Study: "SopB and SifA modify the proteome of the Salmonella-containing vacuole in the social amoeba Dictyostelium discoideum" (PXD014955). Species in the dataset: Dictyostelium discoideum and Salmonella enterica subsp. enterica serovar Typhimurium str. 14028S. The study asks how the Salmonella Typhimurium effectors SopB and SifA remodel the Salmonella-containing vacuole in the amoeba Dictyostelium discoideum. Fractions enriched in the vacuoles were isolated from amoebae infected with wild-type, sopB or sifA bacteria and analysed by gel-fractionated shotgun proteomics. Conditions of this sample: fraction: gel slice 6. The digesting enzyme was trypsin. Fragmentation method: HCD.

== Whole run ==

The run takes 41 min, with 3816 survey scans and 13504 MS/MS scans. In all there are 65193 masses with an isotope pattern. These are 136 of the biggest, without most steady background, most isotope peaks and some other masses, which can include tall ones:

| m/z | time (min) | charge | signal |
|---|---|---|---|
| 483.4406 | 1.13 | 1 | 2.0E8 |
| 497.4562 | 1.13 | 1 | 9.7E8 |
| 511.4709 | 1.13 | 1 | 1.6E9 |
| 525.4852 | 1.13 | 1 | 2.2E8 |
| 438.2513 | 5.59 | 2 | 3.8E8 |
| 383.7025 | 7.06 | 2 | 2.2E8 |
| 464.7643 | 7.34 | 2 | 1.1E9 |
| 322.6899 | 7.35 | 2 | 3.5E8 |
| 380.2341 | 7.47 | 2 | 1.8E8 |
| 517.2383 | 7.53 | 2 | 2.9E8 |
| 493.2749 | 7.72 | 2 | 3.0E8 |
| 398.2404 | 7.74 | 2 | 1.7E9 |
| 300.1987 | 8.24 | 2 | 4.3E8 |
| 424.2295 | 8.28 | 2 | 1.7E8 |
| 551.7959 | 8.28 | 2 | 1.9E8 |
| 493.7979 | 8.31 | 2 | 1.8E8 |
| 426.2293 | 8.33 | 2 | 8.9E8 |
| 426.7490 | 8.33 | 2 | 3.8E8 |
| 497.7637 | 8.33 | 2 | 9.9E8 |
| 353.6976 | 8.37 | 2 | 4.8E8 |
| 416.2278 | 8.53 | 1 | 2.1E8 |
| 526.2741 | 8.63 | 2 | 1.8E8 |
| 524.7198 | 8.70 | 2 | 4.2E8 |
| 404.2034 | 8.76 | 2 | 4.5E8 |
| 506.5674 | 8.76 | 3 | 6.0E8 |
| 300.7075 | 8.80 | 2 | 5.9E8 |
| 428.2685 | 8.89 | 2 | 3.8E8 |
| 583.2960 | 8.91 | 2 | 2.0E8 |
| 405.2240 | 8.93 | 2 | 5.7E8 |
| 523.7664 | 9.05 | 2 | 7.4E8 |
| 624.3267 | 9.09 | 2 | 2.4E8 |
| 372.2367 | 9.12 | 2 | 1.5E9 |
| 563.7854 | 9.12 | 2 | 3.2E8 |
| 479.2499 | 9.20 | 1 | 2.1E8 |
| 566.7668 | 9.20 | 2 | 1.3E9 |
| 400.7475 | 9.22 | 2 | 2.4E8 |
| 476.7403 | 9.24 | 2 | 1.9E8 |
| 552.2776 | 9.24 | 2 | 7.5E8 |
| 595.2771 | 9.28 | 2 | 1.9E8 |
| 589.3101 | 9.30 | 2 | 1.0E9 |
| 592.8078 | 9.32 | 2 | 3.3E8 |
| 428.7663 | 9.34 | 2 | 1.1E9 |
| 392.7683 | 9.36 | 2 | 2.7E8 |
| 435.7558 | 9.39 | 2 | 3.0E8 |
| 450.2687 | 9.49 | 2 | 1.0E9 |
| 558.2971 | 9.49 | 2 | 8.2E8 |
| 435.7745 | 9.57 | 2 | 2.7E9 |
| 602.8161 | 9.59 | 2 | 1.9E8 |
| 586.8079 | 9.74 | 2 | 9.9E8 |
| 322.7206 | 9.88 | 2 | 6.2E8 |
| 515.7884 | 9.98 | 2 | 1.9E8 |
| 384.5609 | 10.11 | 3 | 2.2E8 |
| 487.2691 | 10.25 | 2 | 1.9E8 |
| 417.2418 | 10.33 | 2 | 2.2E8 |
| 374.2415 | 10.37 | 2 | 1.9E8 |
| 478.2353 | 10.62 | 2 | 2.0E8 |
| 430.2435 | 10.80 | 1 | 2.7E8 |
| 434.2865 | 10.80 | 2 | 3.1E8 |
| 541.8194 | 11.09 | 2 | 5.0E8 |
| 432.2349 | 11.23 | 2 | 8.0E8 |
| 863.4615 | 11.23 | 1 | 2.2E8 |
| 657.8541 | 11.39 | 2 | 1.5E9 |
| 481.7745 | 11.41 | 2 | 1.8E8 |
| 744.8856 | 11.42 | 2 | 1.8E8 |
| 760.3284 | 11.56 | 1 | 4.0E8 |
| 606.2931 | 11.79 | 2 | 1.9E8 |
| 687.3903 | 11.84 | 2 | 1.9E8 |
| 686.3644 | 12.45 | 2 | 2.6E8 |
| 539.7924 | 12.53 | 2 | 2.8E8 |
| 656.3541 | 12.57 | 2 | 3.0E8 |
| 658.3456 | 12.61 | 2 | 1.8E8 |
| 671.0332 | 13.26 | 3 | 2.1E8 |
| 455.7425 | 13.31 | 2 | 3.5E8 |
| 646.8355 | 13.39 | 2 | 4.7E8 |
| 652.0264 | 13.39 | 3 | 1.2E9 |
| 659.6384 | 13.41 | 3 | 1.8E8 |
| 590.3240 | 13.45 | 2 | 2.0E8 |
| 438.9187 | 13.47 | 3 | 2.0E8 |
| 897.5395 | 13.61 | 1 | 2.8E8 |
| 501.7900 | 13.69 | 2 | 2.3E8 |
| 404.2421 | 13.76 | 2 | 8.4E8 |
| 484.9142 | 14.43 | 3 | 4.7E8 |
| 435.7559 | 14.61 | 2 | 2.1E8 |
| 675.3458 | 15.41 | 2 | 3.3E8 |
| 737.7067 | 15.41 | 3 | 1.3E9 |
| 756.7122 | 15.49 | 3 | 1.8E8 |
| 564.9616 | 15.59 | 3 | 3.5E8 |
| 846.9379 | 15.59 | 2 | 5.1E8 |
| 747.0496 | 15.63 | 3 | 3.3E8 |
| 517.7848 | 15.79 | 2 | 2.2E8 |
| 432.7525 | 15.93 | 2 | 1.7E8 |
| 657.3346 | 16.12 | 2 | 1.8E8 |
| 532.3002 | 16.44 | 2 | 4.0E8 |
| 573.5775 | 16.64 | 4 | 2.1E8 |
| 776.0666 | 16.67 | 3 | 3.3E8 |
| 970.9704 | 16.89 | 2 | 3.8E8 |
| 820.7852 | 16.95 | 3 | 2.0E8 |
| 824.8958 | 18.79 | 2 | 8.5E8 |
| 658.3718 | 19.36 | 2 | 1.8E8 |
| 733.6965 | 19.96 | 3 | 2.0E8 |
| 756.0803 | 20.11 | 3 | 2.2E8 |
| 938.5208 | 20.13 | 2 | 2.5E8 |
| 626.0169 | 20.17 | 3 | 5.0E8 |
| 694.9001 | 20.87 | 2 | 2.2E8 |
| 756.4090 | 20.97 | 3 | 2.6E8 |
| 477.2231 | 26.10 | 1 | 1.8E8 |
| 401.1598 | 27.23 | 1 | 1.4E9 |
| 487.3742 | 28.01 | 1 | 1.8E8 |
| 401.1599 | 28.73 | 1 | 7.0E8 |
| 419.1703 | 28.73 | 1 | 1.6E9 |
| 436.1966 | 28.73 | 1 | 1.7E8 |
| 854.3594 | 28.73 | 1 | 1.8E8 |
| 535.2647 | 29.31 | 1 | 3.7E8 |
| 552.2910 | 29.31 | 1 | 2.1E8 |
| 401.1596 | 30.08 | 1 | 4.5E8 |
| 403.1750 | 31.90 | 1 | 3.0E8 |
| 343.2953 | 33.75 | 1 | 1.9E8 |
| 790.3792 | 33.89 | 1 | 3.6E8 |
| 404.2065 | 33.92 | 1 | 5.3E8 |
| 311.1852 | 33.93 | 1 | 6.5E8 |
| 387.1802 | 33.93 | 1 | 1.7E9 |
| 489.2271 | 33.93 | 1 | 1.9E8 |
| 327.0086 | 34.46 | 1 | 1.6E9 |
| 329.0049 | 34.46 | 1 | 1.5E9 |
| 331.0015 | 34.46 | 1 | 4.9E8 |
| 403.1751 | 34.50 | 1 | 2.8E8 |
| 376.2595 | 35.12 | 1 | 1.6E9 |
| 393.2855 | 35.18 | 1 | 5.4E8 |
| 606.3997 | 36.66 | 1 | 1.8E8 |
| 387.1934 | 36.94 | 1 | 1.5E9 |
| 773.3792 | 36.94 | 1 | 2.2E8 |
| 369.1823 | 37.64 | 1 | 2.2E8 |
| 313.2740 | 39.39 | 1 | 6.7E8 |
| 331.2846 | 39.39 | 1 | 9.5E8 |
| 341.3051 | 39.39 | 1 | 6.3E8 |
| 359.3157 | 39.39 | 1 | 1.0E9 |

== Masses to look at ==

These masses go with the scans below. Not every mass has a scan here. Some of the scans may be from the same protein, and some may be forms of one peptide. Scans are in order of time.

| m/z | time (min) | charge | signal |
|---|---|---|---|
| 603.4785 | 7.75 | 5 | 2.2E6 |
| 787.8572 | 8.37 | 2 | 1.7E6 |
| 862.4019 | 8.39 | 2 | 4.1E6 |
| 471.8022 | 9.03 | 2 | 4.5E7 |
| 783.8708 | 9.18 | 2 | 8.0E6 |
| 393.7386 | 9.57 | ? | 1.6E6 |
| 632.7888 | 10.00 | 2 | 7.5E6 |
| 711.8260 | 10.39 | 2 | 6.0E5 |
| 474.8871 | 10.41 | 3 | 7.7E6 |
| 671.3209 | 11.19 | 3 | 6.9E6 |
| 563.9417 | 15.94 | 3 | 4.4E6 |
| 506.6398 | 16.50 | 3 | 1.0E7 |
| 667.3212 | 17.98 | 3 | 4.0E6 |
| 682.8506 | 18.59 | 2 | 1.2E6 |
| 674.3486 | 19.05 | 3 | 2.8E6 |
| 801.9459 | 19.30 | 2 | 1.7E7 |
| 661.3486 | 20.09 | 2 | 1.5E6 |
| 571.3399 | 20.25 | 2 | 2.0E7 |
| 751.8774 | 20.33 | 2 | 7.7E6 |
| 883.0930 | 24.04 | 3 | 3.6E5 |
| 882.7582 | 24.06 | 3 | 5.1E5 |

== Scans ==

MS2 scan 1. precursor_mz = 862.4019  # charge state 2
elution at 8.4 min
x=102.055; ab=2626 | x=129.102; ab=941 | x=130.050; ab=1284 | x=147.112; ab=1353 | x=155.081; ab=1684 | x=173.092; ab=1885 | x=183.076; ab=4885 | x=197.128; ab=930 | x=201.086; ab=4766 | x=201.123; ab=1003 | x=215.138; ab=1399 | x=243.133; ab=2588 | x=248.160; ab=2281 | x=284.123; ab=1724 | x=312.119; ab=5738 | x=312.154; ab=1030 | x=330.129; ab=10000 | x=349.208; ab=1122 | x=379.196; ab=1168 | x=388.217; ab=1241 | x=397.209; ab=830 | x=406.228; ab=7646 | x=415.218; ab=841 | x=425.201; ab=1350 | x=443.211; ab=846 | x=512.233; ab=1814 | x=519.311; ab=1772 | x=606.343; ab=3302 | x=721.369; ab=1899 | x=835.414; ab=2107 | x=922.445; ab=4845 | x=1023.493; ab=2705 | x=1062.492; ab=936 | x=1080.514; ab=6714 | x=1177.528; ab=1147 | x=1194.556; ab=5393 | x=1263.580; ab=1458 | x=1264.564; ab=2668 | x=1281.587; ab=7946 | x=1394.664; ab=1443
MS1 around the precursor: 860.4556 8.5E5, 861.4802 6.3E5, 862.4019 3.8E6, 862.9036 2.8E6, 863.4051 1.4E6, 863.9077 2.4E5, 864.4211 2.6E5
Top hit: EAELSNGTSNDSIGTTK
Confidence in the match: confident
Annotated peaks: y(1) +K at 147.112 | y(2) +T at 248.160 | y(3) +T at 349.208 | y(4) +G at 406.228 | y(5) +I at 519.311 | y(6) +S at 606.343 | y(7) +D at 721.369 | y(8) +N at 835.414 | y(9) +S at 922.445 | y(10) +T at 1023.493 | y(11) +G at 1080.514 | y(12) +N at 1194.556 | y(13) +S at 1281.587 | y(14) +L at 1394.664 | b(2) +EA at 201.086 | b(3) +E at 330.129 | b(4) +L at 443.211 | y(1)-H2O at 129.102 | y(4)-H2O at 388.217 | y(12)-NH3 at 1177.528 | y(13)-H2O at 1263.580 | y(13)-NH3 at 1264.564 | b(2)-H2O at 183.076 | b(3)-H2O at 312.119 | b(4)-H2O at 425.201 | b(5)-H2O at 512.233 | a(1) at 102.055 | a(2) at 173.092 | a(4) at 415.218 | int LS at 201.123 | int EL-CO at 215.138 | int EL at 243.133

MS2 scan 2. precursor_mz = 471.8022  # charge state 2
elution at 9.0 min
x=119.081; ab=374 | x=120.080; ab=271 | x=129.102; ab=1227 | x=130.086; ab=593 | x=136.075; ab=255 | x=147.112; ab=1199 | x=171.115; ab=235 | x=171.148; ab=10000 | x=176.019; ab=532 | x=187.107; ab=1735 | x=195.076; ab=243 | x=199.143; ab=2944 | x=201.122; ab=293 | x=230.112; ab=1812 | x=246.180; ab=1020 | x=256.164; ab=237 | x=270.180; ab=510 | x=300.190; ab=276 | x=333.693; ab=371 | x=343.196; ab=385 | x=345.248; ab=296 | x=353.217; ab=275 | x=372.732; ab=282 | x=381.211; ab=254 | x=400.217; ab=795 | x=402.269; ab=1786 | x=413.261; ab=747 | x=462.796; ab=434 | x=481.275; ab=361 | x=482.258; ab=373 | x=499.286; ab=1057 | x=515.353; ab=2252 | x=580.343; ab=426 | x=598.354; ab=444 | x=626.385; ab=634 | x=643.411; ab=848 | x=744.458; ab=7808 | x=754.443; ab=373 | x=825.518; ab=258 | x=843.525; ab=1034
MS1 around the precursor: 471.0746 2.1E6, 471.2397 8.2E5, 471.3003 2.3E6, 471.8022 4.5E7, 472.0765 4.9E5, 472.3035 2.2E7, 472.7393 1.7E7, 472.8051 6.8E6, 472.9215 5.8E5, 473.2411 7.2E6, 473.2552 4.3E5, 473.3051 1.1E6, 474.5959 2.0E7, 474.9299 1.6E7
Top hit: VVTQIGVVK
Confidence in the match: confident
Annotated peaks: y(1) +K at 147.112 | y(2) +V at 246.180 | y(3) +V at 345.248 | y(4) +G at 402.269 | y(5) +I at 515.353 | y(6) +Q at 643.411 | y(7) +T at 744.458 | y(7)++ at 372.732 | y(8) +V at 843.525 | b(2) +VV at 199.143 | b(3) +T at 300.190 | b(6) +QIG at 598.354 | y(1)-H2O at 129.102 | y(1)-NH3 at 130.086 | y(6)-NH3 at 626.385 | y(8)-H2O at 825.518 | y(8)-H2O++ at 413.261 | b(6)-H2O at 580.343 | a(2) at 171.148 | parent-H2O++ at 462.796 | int VT at 201.122 | int TQ at 230.112 | int GVV at 256.164 | int IGV at 270.180 | int TQI at 343.196 | int TQIG at 400.217

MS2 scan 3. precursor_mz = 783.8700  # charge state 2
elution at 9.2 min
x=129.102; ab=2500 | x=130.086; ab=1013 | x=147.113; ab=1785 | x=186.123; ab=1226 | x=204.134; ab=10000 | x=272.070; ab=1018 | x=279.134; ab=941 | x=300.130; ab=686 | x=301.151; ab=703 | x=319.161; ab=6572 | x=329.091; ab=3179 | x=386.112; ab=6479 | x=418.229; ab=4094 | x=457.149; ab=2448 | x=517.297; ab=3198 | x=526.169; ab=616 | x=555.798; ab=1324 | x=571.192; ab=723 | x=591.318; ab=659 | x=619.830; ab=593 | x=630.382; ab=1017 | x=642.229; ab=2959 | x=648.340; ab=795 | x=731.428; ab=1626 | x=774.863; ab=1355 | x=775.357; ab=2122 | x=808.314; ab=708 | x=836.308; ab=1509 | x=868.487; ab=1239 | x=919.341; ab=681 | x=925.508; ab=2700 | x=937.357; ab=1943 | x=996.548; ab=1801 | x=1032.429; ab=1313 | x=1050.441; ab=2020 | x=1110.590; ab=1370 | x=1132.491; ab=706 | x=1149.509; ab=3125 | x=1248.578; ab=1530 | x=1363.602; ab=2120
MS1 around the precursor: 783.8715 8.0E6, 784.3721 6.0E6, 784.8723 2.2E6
Top hit: C[Carbamidomethyl]Q[Ammonia-loss]GGANAGHTIVVDGK
Confidence in the match: fairly confident
Annotated peaks: y(1) +K at 147.113 | y(2) +G at 204.134 | y(3) +D at 319.161 | y(4) +V at 418.229 | y(5) +V at 517.297 | y(6) +I at 630.382 | y(7) +T at 731.428 | y(8) +H at 868.487 | y(9) +G at 925.508 | y(10) +A at 996.548 | y(11) +N at 1110.590 | y(11)++ at 555.798 | y(12)++ +A at 591.318 | y(13)++ +G at 619.830 | y(14)++ +G at 648.340 | b(2) +C[Carbamidomethyl]Q[Ammonia-loss] at 272.070 | b(3) +G at 329.091 | b(4) +G at 386.112 | b(5) +A at 457.149 | b(6) +N at 571.192 | b(7) +A at 642.229 | b(9) +GH at 836.308 | b(10) +T at 937.357 | b(11) +I at 1050.441 | b(12) +V at 1149.509 | b(13) +V at 1248.578 | b(14) +D at 1363.602 | y(1)-H2O at 129.102 | y(1)-NH3 at 130.086 | y(2)-H2O at 186.123 | y(3)-H2O at 301.151 | b(10)-H2O at 919.341 | b(11)-H2O at 1032.429 | b(12)-NH3 at 1132.491 | a(9) at 808.314 | parent-H2O++ at 774.863 | parent-NH3++ at 775.357 | int GGAN at 300.130

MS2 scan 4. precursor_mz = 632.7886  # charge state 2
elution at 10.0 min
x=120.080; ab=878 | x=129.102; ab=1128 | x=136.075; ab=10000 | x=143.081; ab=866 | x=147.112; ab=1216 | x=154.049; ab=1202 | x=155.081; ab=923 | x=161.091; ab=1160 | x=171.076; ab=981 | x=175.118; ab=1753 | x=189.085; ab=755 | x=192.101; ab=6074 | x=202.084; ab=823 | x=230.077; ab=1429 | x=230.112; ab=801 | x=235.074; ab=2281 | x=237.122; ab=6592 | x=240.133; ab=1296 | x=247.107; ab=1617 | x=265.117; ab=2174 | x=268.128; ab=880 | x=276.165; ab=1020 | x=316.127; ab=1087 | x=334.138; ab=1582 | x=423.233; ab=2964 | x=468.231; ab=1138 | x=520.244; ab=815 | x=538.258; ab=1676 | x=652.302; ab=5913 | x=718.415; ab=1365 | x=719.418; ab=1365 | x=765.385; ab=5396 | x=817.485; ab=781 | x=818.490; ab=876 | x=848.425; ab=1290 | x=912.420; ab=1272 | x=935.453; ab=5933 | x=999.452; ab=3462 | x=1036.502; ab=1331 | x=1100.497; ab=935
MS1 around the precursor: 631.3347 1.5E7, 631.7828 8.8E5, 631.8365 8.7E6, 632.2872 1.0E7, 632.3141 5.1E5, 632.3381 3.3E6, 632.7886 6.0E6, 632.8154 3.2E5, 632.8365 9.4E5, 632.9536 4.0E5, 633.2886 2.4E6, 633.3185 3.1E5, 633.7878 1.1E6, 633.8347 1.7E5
Top hit: YTSM[Oxidation]INDFTR at M+1
Confidence in the match: confident
Annotated peaks: y(1) +R at 175.118 | y(2) +T at 276.165 | y(3) +F at 423.233 | y(4) +D at 538.258 | y(5) +N at 652.302 | y(6) +I at 765.385 | y(7) +M[Oxidation] at 912.420 | y(8) +S at 999.452 | y(9) +T at 1100.497 | b(2) +YT at 265.117 | y(4)-H2O at 520.244 | y(7)-CH4SO at 848.425 | y(8)-CH4SO at 935.453 | y(9)-CH4SO at 1036.502 | b(2)-H2O at 247.107 | b(3)-H2O at 334.138 | a(2) at 237.122 | int TS-CO at 161.091 | int TS-H2O at 171.076 | int TS at 189.085 | int ND at 230.077 | int SM[Oxidation] at 235.074 | F immonium at 120.080 | Y immonium at 136.075

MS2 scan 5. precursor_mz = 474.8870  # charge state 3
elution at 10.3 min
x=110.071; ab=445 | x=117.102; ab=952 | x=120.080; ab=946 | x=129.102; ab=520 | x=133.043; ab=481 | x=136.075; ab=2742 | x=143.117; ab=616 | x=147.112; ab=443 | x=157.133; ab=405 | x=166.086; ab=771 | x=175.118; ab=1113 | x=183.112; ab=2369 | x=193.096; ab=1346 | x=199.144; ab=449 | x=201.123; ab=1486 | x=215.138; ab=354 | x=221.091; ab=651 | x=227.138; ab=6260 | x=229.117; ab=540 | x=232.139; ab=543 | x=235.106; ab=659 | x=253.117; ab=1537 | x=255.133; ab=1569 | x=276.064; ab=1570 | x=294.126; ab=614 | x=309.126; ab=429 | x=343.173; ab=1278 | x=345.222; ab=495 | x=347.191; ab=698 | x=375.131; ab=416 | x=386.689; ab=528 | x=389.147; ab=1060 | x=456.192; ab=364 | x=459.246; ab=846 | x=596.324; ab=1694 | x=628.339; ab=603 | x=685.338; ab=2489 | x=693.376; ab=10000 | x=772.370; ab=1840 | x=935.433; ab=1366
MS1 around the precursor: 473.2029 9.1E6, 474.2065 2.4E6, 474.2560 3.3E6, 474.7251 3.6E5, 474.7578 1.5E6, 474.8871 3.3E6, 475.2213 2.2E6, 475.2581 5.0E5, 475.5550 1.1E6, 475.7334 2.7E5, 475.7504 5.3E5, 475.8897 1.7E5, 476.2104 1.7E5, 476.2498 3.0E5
Top hit: VC[Carbamidomethyl]DLYSPEHFR
Confidence in the match: confident
Annotated peaks: y(1) +R at 175.118 | y(3) +HF at 459.246 | y(5) +PE at 685.338 | y(5)++ at 343.173 | y(6) +S at 772.370 | y(6)++ at 386.689 | y(7) +Y at 935.433 | b(3) +VC[Carbamidomethyl]D at 375.131 | int C[Carbamidomethyl]DL at 389.147 | H immonium at 110.071 | F immonium at 120.080 | C(cam) immonium at 133.043 | Y immonium at 136.075

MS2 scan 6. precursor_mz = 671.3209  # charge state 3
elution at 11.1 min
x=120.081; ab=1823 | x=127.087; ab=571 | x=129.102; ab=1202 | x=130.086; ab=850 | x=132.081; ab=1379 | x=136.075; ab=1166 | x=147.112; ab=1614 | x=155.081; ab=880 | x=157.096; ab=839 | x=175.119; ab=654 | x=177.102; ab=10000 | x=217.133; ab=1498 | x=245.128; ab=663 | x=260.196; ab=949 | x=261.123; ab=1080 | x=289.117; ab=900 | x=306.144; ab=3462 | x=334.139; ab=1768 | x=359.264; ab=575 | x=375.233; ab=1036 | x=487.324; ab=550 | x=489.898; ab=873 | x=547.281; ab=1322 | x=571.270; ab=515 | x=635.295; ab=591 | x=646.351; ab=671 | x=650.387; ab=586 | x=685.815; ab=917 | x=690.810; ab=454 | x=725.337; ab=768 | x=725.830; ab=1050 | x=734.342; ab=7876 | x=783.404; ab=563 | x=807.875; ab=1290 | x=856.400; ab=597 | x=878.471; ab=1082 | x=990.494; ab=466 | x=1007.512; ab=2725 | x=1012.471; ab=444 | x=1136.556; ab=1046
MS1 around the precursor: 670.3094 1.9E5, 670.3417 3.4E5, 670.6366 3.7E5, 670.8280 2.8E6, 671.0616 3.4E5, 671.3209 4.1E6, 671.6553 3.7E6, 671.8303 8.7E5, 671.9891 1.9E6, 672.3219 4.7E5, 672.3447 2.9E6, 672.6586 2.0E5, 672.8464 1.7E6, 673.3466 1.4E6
Top hit: VGSGPFPTEQNDHVGDSLR
Confidence in the match: confident
Annotated peaks: y(1) +R at 175.119 | y(3) +SL at 375.233 | y(5) +GD at 547.281 | y(6) +V at 646.351 | y(7) +H at 783.404 | y(9) +ND at 1012.471 | y(11)++ +EQ at 635.295 | y(12)++ +T at 685.815 | y(13)++ +P at 734.342 | y(14)++ +F at 807.875 | y(15)++ +P at 856.400 | b(2) +VG at 157.096 | y(13)-H2O++ at 725.337 | y(13)-NH3++ at 725.830 | a(2) at 129.102 | F immonium at 120.081

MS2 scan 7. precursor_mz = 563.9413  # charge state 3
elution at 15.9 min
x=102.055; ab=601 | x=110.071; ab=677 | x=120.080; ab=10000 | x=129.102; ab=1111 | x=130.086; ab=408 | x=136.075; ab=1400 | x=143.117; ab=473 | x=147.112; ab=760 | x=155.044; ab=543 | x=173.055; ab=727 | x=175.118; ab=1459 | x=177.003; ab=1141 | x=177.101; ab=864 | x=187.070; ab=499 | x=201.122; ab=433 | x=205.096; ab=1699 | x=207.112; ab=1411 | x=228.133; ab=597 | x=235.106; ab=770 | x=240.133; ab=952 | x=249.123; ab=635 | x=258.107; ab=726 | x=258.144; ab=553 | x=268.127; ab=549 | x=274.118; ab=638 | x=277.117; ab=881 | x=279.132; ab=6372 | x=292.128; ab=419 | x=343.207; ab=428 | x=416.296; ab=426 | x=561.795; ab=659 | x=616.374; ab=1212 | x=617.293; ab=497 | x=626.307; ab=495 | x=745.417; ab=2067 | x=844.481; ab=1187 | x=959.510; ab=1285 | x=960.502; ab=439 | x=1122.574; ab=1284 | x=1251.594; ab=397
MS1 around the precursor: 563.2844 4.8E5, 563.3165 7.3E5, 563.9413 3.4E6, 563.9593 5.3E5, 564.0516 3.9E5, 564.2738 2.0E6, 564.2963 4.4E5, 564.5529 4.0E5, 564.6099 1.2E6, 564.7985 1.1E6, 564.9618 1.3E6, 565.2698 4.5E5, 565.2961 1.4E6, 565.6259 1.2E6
Top hit: FGSFEYDVEAELKR
Confidence in the match: confident
Annotated peaks: y(1) +R at 175.118 | y(3) +LK at 416.296 | y(5) +AE at 616.374 | y(6) +E at 745.417 | y(7) +V at 844.481 | y(8) +D at 959.510 | y(9) +Y at 1122.574 | y(9)++ at 561.795 | y(10)++ +E at 626.307 | b(2) +FG at 205.096 | b(3) +S at 292.128 | b(3)-H2O at 274.118 | a(2) at 177.101 | int SF-CO at 207.112 | int SF at 235.106 | int FE-CO at 249.123 | int FE at 277.117 | E immonium at 102.055 | F immonium at 120.080 | Y immonium at 136.075

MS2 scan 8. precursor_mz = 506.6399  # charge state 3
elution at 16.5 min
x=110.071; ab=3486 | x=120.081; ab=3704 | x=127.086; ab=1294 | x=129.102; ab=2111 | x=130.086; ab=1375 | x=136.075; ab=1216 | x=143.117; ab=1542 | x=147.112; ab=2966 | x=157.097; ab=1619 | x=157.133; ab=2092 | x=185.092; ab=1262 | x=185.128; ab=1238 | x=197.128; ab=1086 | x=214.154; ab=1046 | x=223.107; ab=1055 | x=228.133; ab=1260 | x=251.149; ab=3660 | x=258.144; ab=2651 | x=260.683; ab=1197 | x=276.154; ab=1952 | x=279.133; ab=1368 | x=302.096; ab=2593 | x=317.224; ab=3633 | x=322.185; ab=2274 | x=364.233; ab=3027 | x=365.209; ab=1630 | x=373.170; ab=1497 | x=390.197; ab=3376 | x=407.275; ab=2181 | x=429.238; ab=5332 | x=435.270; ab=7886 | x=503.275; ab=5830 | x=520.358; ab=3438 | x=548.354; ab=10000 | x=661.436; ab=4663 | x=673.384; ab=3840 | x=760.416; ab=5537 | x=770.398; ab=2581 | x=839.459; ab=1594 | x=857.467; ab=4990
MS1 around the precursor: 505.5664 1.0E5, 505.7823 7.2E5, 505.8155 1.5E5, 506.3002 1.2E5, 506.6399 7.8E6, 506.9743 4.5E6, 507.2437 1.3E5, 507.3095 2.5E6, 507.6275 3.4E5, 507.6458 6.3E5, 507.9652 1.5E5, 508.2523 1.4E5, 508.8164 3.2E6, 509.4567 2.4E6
Top hit: IALHLIPSGILNEK
Confidence in the match: confident
Annotated peaks: y(1) +K at 147.112 | y(2) +E at 276.154 | y(3) +N at 390.197 | y(4) +L at 503.275 | y(6) +GI at 673.384 | y(7) +S at 760.416 | y(8) +P at 857.467 | y(8)++ at 429.238 | b(2) +IA at 185.128 | b(4) +LH at 435.270 | b(5) +L at 548.354 | b(6) +I at 661.436 | y(1)-H2O at 129.102 | y(1)-NH3 at 130.086 | y(2)-H2O at 258.144 | y(3)-NH3 at 373.170 | y(8)-H2O at 839.459 | a(2) at 157.133 | a(4) at 407.275 | a(5) at 520.358 | int PS-CO at 157.097 | int PS at 185.092 | int LN at 228.133 | int LH at 251.149 | int ALH at 322.185 | int LHL at 364.233 | H immonium at 110.071

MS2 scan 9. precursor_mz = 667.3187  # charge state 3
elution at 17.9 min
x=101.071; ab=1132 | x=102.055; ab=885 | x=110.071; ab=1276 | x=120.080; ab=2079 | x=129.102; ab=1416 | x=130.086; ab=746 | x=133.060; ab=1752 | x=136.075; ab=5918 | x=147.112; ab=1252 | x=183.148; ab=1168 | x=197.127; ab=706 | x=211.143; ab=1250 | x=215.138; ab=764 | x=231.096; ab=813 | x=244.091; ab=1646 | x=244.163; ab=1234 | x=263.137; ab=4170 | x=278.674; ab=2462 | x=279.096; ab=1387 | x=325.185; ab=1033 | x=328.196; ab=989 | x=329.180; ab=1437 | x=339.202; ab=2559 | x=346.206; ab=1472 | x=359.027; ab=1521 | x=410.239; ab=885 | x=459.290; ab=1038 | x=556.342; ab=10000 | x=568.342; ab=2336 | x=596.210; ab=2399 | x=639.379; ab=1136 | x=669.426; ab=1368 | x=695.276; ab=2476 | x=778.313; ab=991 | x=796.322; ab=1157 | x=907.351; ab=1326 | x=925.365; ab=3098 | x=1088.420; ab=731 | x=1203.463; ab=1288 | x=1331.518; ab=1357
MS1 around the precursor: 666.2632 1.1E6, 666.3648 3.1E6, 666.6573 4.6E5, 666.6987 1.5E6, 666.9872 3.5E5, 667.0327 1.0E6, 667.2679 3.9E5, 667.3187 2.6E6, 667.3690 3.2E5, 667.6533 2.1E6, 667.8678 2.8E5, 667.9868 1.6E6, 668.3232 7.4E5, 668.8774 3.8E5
Top hit: C[Pyro-carbamidomethyl]DLSHVTEYDQLPIQAK
Confidence in the match: leaning
Annotated peaks: y(1) +K at 147.112 | y(3) +QA at 346.206 | y(4) +I at 459.290 | y(5) +P at 556.342 | y(5)++ at 278.674 | y(6) +L at 669.426 | b(5) at 596.210 | b(6) +V at 695.276 | b(7) +T at 796.322 | b(8) +E at 925.365 | b(9) +Y at 1088.420 | b(10) +D at 1203.463 | b(11) +Q at 1331.518 | y(1)-H2O at 129.102 | y(1)-NH3 at 130.086 | y(3)-H2O at 328.196 | y(3)-NH3 at 329.180 | b(7)-H2O at 778.313 | b(8)-H2O at 907.351 | int LP-CO at 183.148 | int LP at 211.143 | int TE at 231.096 | int DQ at 244.091 | int YD at 279.096 | int QLP at 339.202 | int PIQA at 410.239 | Q immonium at 101.071 | E immonium at 102.055 | H immonium at 110.071 | Y immonium at 136.075

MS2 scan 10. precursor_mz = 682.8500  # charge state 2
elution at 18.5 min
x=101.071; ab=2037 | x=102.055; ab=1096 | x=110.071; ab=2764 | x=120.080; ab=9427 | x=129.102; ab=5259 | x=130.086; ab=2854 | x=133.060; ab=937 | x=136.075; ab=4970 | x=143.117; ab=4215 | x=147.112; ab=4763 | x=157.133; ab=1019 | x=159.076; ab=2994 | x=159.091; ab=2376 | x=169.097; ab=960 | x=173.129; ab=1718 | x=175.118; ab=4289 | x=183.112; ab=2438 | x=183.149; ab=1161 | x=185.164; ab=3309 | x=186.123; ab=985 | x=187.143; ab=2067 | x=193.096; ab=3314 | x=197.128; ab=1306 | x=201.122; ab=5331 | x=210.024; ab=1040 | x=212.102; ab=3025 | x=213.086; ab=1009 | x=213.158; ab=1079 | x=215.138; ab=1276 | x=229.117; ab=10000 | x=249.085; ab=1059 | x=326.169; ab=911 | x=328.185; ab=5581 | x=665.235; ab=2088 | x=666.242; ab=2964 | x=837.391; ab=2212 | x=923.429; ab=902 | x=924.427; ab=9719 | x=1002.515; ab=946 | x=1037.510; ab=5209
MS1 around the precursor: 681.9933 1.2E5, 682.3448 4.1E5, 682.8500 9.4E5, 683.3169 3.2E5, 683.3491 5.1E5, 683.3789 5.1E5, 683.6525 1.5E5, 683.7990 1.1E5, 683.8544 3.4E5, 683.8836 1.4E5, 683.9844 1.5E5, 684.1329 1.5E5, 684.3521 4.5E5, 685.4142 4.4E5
Top hit: LDVLSD[Carbamidomethyl]FEEIK
Confidence in the match: doubtful
Next best: LDVLSDFE[Carbamidomethyl]EIK, doubtful; LDVLSDFEE[Carbamidomethyl]IK, doubtful
Too few site-determining ions to place the modification firmly.
Annotated peaks (top candidate): y(1) +K at 147.112 | y(6) at 837.391 | y(7) +S at 924.427 | y(8) +L at 1037.510 | b(2) +LD at 229.117 | b(3) +V at 328.185 | y(1)-H2O at 129.102 | y(1)-NH3 at 130.086 | a(2) at 201.122 | int VL-CO at 185.164 | int VL at 213.158 | E immonium at 102.055 | F immonium at 120.080

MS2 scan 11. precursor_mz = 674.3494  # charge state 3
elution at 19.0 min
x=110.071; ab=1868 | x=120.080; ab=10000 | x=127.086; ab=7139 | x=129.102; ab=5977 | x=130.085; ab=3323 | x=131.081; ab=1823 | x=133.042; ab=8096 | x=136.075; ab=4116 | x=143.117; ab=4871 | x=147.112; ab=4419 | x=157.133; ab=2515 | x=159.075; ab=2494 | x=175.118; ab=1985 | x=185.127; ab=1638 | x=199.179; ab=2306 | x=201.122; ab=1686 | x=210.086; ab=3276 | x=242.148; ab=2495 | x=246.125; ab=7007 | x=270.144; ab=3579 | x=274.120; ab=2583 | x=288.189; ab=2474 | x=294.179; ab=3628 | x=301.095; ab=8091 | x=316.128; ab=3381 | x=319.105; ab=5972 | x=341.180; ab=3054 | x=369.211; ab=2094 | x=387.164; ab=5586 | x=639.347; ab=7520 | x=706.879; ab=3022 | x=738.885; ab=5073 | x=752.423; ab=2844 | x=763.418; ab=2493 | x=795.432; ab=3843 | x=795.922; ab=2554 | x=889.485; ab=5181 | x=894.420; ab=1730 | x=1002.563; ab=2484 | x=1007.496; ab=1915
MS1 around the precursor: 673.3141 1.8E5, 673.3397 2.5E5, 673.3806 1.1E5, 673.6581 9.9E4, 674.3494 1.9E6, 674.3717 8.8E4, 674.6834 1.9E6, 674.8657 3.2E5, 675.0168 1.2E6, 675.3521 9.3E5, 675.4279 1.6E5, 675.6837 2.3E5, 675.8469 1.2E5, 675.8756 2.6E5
Top hit: ASC[Carbamidomethyl]ILGNGM[Oxidation]VIHLPTFFK
Confidence in the match: confident
Annotated peaks: y(1) +K at 147.112 | y(2) +F at 294.179 | y(5) +PTF at 639.347 | y(6) +L at 752.423 | y(7) +H at 889.485 | y(8) +I at 1002.563 | y(13)++ at 738.885 | y(14)++ +L at 795.432 | b(2) +AS at 159.075 | b(3) +C[Carbamidomethyl] at 319.105 | y(1)-H2O at 129.102 | y(1)-NH3 at 130.085 | y(13)-CH4SO++ at 706.879 | b(3)-H2O at 301.095 | a(2) at 131.081 | int C[Carbamidomethyl]I-CO at 246.125 | int C[Carbamidomethyl]I at 274.120 | H immonium at 110.071 | F immonium at 120.080 | C(cam) immonium at 133.042

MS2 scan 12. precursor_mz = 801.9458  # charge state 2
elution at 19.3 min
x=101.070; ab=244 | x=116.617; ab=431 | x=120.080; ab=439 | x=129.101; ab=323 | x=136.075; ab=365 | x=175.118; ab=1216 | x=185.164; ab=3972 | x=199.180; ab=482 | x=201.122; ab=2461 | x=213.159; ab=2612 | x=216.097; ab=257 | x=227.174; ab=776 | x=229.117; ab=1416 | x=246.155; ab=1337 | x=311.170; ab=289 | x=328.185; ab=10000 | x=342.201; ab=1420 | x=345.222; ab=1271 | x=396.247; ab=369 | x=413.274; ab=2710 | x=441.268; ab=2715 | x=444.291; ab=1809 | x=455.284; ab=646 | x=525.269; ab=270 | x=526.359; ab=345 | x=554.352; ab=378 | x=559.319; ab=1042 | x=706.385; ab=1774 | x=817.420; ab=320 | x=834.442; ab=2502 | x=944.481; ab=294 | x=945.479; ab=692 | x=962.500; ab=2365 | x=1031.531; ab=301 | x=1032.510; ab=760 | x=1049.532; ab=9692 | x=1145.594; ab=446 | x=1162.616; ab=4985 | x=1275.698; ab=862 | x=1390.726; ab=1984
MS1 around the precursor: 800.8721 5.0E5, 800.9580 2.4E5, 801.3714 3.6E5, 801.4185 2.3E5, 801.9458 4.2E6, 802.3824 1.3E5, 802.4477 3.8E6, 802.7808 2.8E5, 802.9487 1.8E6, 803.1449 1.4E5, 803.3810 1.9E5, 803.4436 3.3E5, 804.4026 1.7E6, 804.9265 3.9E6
Top hit: LVDILSQQFDVVAR
Confidence in the match: confident
Annotated peaks: y(1) +R at 175.118 | y(2) +A at 246.155 | y(3) +V at 345.222 | y(4) +V at 444.291 | y(5) +D at 559.319 | y(6) +F at 706.385 | y(7) +Q at 834.442 | y(8) +Q at 962.500 | y(9) +S at 1049.532 | y(9)++ at 525.269 | y(10) +L at 1162.616 | y(11) +I at 1275.698 | y(12) +D at 1390.726 | b(2) +LV at 213.159 | b(3) +D at 328.185 | b(4) +I at 441.268 | b(5) +L at 554.352 | y(7)-NH3 at 817.420 | y(8)-NH3 at 945.479 | y(9)-H2O at 1031.531 | y(9)-NH3 at 1032.510 | y(10)-NH3 at 1145.594 | a(2) at 185.164 | a(4) at 413.274 | a(5) at 526.359 | int IL-CO at 199.180 | int LS at 201.122 | int SQ at 216.097 | int IL at 227.174 | int DI at 229.117 | int DIL at 342.201 | Q immonium at 101.070 | F immonium at 120.080

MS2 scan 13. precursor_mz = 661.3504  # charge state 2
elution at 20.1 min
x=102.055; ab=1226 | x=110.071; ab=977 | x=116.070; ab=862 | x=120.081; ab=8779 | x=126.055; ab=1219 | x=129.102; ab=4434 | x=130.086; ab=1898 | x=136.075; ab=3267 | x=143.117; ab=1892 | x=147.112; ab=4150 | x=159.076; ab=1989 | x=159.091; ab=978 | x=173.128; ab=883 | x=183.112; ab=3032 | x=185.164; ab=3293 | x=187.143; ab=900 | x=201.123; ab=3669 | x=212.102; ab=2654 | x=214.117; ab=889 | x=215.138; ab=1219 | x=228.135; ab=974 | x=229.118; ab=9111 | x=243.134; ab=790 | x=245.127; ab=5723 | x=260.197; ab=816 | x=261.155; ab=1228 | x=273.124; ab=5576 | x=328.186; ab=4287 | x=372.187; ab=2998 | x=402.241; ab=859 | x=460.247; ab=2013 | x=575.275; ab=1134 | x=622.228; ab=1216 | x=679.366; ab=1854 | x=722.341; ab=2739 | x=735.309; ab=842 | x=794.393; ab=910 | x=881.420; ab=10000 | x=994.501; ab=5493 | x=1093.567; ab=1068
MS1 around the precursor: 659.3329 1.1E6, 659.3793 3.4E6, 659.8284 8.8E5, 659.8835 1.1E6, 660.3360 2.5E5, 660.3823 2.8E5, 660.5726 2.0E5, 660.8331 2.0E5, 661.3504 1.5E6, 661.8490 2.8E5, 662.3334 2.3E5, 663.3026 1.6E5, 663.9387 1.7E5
Top hit: LDVLSDFE[Methyl]EIK
Confidence in the match: tentative
Next best: LDVLSDFEE[Methyl]IK, tentative
Too few site-determining ions to place the modification firmly.
Annotated peaks (top candidate): y(1) +K at 147.112 | y(2) +I at 260.197 | y(5) +FE[Methyl]E at 679.366 | y(6) +D at 794.393 | y(7) +S at 881.420 | y(8) +L at 994.501 | y(9) +V at 1093.567 | b(2) +LD at 229.118 | b(3) +V at 328.186 | y(1)-H2O at 129.102 | y(1)-NH3 at 130.086 | a(2) at 201.123 | int EI-CO at 215.138 | int EI at 243.134 | E immonium at 102.055 | F immonium at 120.081

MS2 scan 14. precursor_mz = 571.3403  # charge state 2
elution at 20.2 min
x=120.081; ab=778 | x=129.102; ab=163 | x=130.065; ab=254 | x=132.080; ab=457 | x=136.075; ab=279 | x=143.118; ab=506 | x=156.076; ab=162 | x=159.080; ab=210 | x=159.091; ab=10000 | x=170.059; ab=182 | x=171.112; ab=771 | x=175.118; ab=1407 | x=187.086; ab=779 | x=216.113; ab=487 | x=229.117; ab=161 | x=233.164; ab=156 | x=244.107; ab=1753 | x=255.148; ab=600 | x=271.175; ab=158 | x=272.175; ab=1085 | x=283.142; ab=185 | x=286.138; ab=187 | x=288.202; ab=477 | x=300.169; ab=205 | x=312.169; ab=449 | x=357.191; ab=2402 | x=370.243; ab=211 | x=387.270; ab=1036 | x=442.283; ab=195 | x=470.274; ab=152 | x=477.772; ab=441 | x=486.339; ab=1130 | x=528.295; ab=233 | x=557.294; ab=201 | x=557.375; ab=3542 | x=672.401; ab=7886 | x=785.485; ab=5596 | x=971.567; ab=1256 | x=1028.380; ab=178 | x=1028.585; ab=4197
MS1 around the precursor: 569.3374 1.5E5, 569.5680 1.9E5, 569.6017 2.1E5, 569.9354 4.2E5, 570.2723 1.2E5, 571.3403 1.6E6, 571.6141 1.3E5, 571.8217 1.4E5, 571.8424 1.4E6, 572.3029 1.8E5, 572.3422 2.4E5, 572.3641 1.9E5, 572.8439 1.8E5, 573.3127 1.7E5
Top hit: IGWLDAVVLR
Confidence in the match: confident
Annotated peaks: y(1) +R at 175.118 | y(2) +L at 288.202 | y(3) +V at 387.270 | y(4) +V at 486.339 | y(5) +A at 557.375 | y(6) +D at 672.401 | y(7) +L at 785.485 | y(8) +W at 971.567 | y(9) +G at 1028.585 | b(2) +IG at 171.112 | b(3) +W at 357.191 | b(4) +L at 470.274 | y(2)-NH3 at 271.175 | y(3)-NH3 at 370.243 | y(8)-NH3++ at 477.772 | a(2) at 143.118 | a(4) at 442.283 | int GW-CO at 216.113 | int LD at 229.117 | int GW at 244.107 | int WL-CO at 272.175 | int DAV at 286.138 | int WL at 300.169 | W immonium at 159.091

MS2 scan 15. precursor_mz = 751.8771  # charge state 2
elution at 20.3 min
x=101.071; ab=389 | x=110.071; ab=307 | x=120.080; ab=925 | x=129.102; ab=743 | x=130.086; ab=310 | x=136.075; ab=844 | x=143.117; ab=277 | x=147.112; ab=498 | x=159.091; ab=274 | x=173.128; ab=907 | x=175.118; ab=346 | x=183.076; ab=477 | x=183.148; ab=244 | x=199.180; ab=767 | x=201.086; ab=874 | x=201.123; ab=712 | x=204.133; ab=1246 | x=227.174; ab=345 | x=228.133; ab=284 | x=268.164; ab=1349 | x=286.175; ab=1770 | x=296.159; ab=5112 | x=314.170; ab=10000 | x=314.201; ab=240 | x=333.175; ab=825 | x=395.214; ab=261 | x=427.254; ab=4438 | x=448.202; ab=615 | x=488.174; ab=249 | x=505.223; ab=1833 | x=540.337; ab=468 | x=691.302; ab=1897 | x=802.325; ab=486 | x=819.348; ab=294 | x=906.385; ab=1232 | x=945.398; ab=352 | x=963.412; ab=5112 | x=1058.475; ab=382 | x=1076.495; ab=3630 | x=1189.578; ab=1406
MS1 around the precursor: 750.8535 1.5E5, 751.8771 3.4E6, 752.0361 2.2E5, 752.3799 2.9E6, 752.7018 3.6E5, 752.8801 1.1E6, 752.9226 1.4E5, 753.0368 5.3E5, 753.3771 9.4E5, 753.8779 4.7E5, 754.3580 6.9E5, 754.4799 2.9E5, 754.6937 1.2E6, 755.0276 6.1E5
Top hit: [Acetyl]-ASIIIGSQWGDEGK
Confidence in the match: confident
Annotated peaks: y(1) +K at 147.112 | y(2) +G at 204.133 | y(3) +E at 333.175 | y(4) +D at 448.202 | y(5) +G at 505.223 | y(6) +W at 691.302 | y(8) +SQ at 906.385 | y(9) +G at 963.412 | y(10) +I at 1076.495 | y(11) +I at 1189.578 | b(2) +[Acetyl]-AS at 201.086 | b(3) +I at 314.170 | b(4) +I at 427.254 | b(5) +I at 540.337 | y(1)-H2O at 129.102 | y(1)-NH3 at 130.086 | y(7)-NH3 at 802.325 | y(9)-H2O at 945.398 | y(10)-H2O at 1058.475 | b(2)-H2O at 183.076 | b(3)-H2O at 296.159 | a(3) at 286.175 | int SI-CO at 173.128 | int II-CO at 199.180 | int SI at 201.123 | int II at 227.174 | int WGDE at 488.174 | Q immonium at 101.071 | W immonium at 159.091

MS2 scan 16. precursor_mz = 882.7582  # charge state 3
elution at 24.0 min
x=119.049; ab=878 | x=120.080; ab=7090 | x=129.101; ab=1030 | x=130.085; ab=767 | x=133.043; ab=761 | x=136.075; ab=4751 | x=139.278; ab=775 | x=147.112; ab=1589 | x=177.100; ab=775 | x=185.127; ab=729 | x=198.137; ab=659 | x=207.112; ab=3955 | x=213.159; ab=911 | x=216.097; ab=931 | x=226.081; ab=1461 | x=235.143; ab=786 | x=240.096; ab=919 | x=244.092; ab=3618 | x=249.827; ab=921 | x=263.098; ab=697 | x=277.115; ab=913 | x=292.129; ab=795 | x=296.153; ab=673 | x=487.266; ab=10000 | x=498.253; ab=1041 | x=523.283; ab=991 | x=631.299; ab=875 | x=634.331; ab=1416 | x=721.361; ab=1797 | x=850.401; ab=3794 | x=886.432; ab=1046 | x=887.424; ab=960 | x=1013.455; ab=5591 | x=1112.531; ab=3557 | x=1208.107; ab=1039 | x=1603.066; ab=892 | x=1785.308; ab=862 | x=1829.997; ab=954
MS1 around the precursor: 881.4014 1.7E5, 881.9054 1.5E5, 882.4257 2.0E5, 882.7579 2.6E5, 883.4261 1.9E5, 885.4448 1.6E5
Top hit: SFPASLETLAQC[Carbamidomethyl]EVVYESFPGWK at M+1
Confidence in the match: fairly confident
Annotated peaks: y(1) +K at 147.112 | y(4) +PGW at 487.266 | y(5) +F at 634.331 | y(6) +S at 721.361 | y(7) +E at 850.401 | y(8) +Y at 1013.455 | y(9) +V at 1112.531 | y(1)-H2O at 129.101 | y(1)-NH3 at 130.085 | a(2) at 207.112 | int LA at 185.127 | int PASLE at 498.253 | F immonium at 120.080 | C(cam) immonium at 133.043 | Y immonium at 136.075

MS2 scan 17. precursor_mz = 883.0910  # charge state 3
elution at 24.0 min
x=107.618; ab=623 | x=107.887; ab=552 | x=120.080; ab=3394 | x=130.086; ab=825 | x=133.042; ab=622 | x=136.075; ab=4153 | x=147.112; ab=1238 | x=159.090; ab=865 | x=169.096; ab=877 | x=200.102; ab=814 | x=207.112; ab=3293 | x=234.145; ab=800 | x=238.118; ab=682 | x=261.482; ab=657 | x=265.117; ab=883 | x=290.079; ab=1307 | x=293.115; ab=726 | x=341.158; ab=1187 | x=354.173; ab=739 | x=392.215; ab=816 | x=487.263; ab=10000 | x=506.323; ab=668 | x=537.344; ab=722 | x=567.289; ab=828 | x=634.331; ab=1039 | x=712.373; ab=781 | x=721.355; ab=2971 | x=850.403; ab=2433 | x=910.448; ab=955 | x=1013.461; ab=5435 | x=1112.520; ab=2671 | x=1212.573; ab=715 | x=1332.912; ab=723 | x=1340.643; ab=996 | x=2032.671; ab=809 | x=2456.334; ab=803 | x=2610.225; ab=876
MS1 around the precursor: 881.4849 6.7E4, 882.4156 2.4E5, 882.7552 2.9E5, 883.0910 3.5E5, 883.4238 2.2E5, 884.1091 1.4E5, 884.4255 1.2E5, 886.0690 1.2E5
Top hit: SFPASLETLAQC[Carbamidomethyl]EVVYESFPGWK at M+2
Confidence in the match: fairly confident
Annotated peaks: y(1) +K at 147.112 | y(4) +PGW at 487.263 | y(5) +F at 634.331 | y(6) +S at 721.355 | y(7) +E at 850.403 | y(8) +Y at 1013.461 | y(9) +V at 1112.520 | y(11) +EV at 1340.643 | y(1)-NH3 at 130.086 | a(2) at 207.112 | int PA at 169.096 | int AQ at 200.102 | int C[Carbamidomethyl]E at 290.079 | int PGW at 341.158 | F immonium at 120.080 | C(cam) immonium at 133.042 | Y immonium at 136.075 | W immonium at 159.090

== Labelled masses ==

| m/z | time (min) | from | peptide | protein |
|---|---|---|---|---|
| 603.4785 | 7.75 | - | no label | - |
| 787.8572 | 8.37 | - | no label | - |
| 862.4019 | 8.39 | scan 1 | EAELSNGTSNDSIGTTK | purA |
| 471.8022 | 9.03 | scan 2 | VVTQIGVVK | purA |
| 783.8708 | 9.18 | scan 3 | C[Carbamidomethyl]Q[Ammonia-loss]GGANAGHTIVVDGK | purA |
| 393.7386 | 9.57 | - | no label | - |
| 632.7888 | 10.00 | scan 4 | YTSM[Oxidation]INDFTR at M+1 | purA |
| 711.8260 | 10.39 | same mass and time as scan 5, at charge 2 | VC[Carbamidomethyl]DLYSPEHFR | purA |
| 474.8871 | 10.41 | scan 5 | VC[Carbamidomethyl]DLYSPEHFR | purA |
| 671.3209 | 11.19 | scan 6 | VGSGPFPTEQNDHVGDSLR | purA |
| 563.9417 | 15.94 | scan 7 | FGSFEYDVEAELKR | purA |
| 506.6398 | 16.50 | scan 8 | IALHLIPSGILNEK | purA |
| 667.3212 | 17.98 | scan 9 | C[Pyro-carbamidomethyl]DLSHVTEYDQLPIQAK (uncertain) | purA, if the peptide is right |
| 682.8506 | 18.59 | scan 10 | LDVLSD[Carbamidomethyl]FEEIK (only a guess) | purA, if the peptide is right |
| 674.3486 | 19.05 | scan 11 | ASC[Carbamidomethyl]ILGNGM[Oxidation]VIHLPTFFK | purA |
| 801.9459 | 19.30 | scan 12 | LVDILSQQFDVVAR | purA |
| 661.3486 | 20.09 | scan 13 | LDVLSDFE[Methyl]EIK (site uncertain) | purA |
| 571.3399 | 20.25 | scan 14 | IGWLDAVVLR | purA |
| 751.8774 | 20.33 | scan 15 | [Acetyl]-ASIIIGSQWGDEGK | purA |
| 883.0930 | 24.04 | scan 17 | SFPASLETLAQC[Carbamidomethyl]EVVYESFPGWK at M+2 | purA |
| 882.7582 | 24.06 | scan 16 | SFPASLETLAQC[Carbamidomethyl]EVVYESFPGWK at M+1 | purA |

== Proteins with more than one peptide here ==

- Scans 1, 2, 3, 4, 5, 6, 7, 8, 11, 12, 13, 14, 15, 16 and 17: 14 peptides of Adenylosuccinate synthetase (purA, P21900). These scans cover residues 2-15, 18-47, 49-80, 117-133, 151-161, 175-188, 258-266, 272-290, 306-325, 331-341 and 355-377 of its 427 residues. Scans 9 and 10 may belong here too.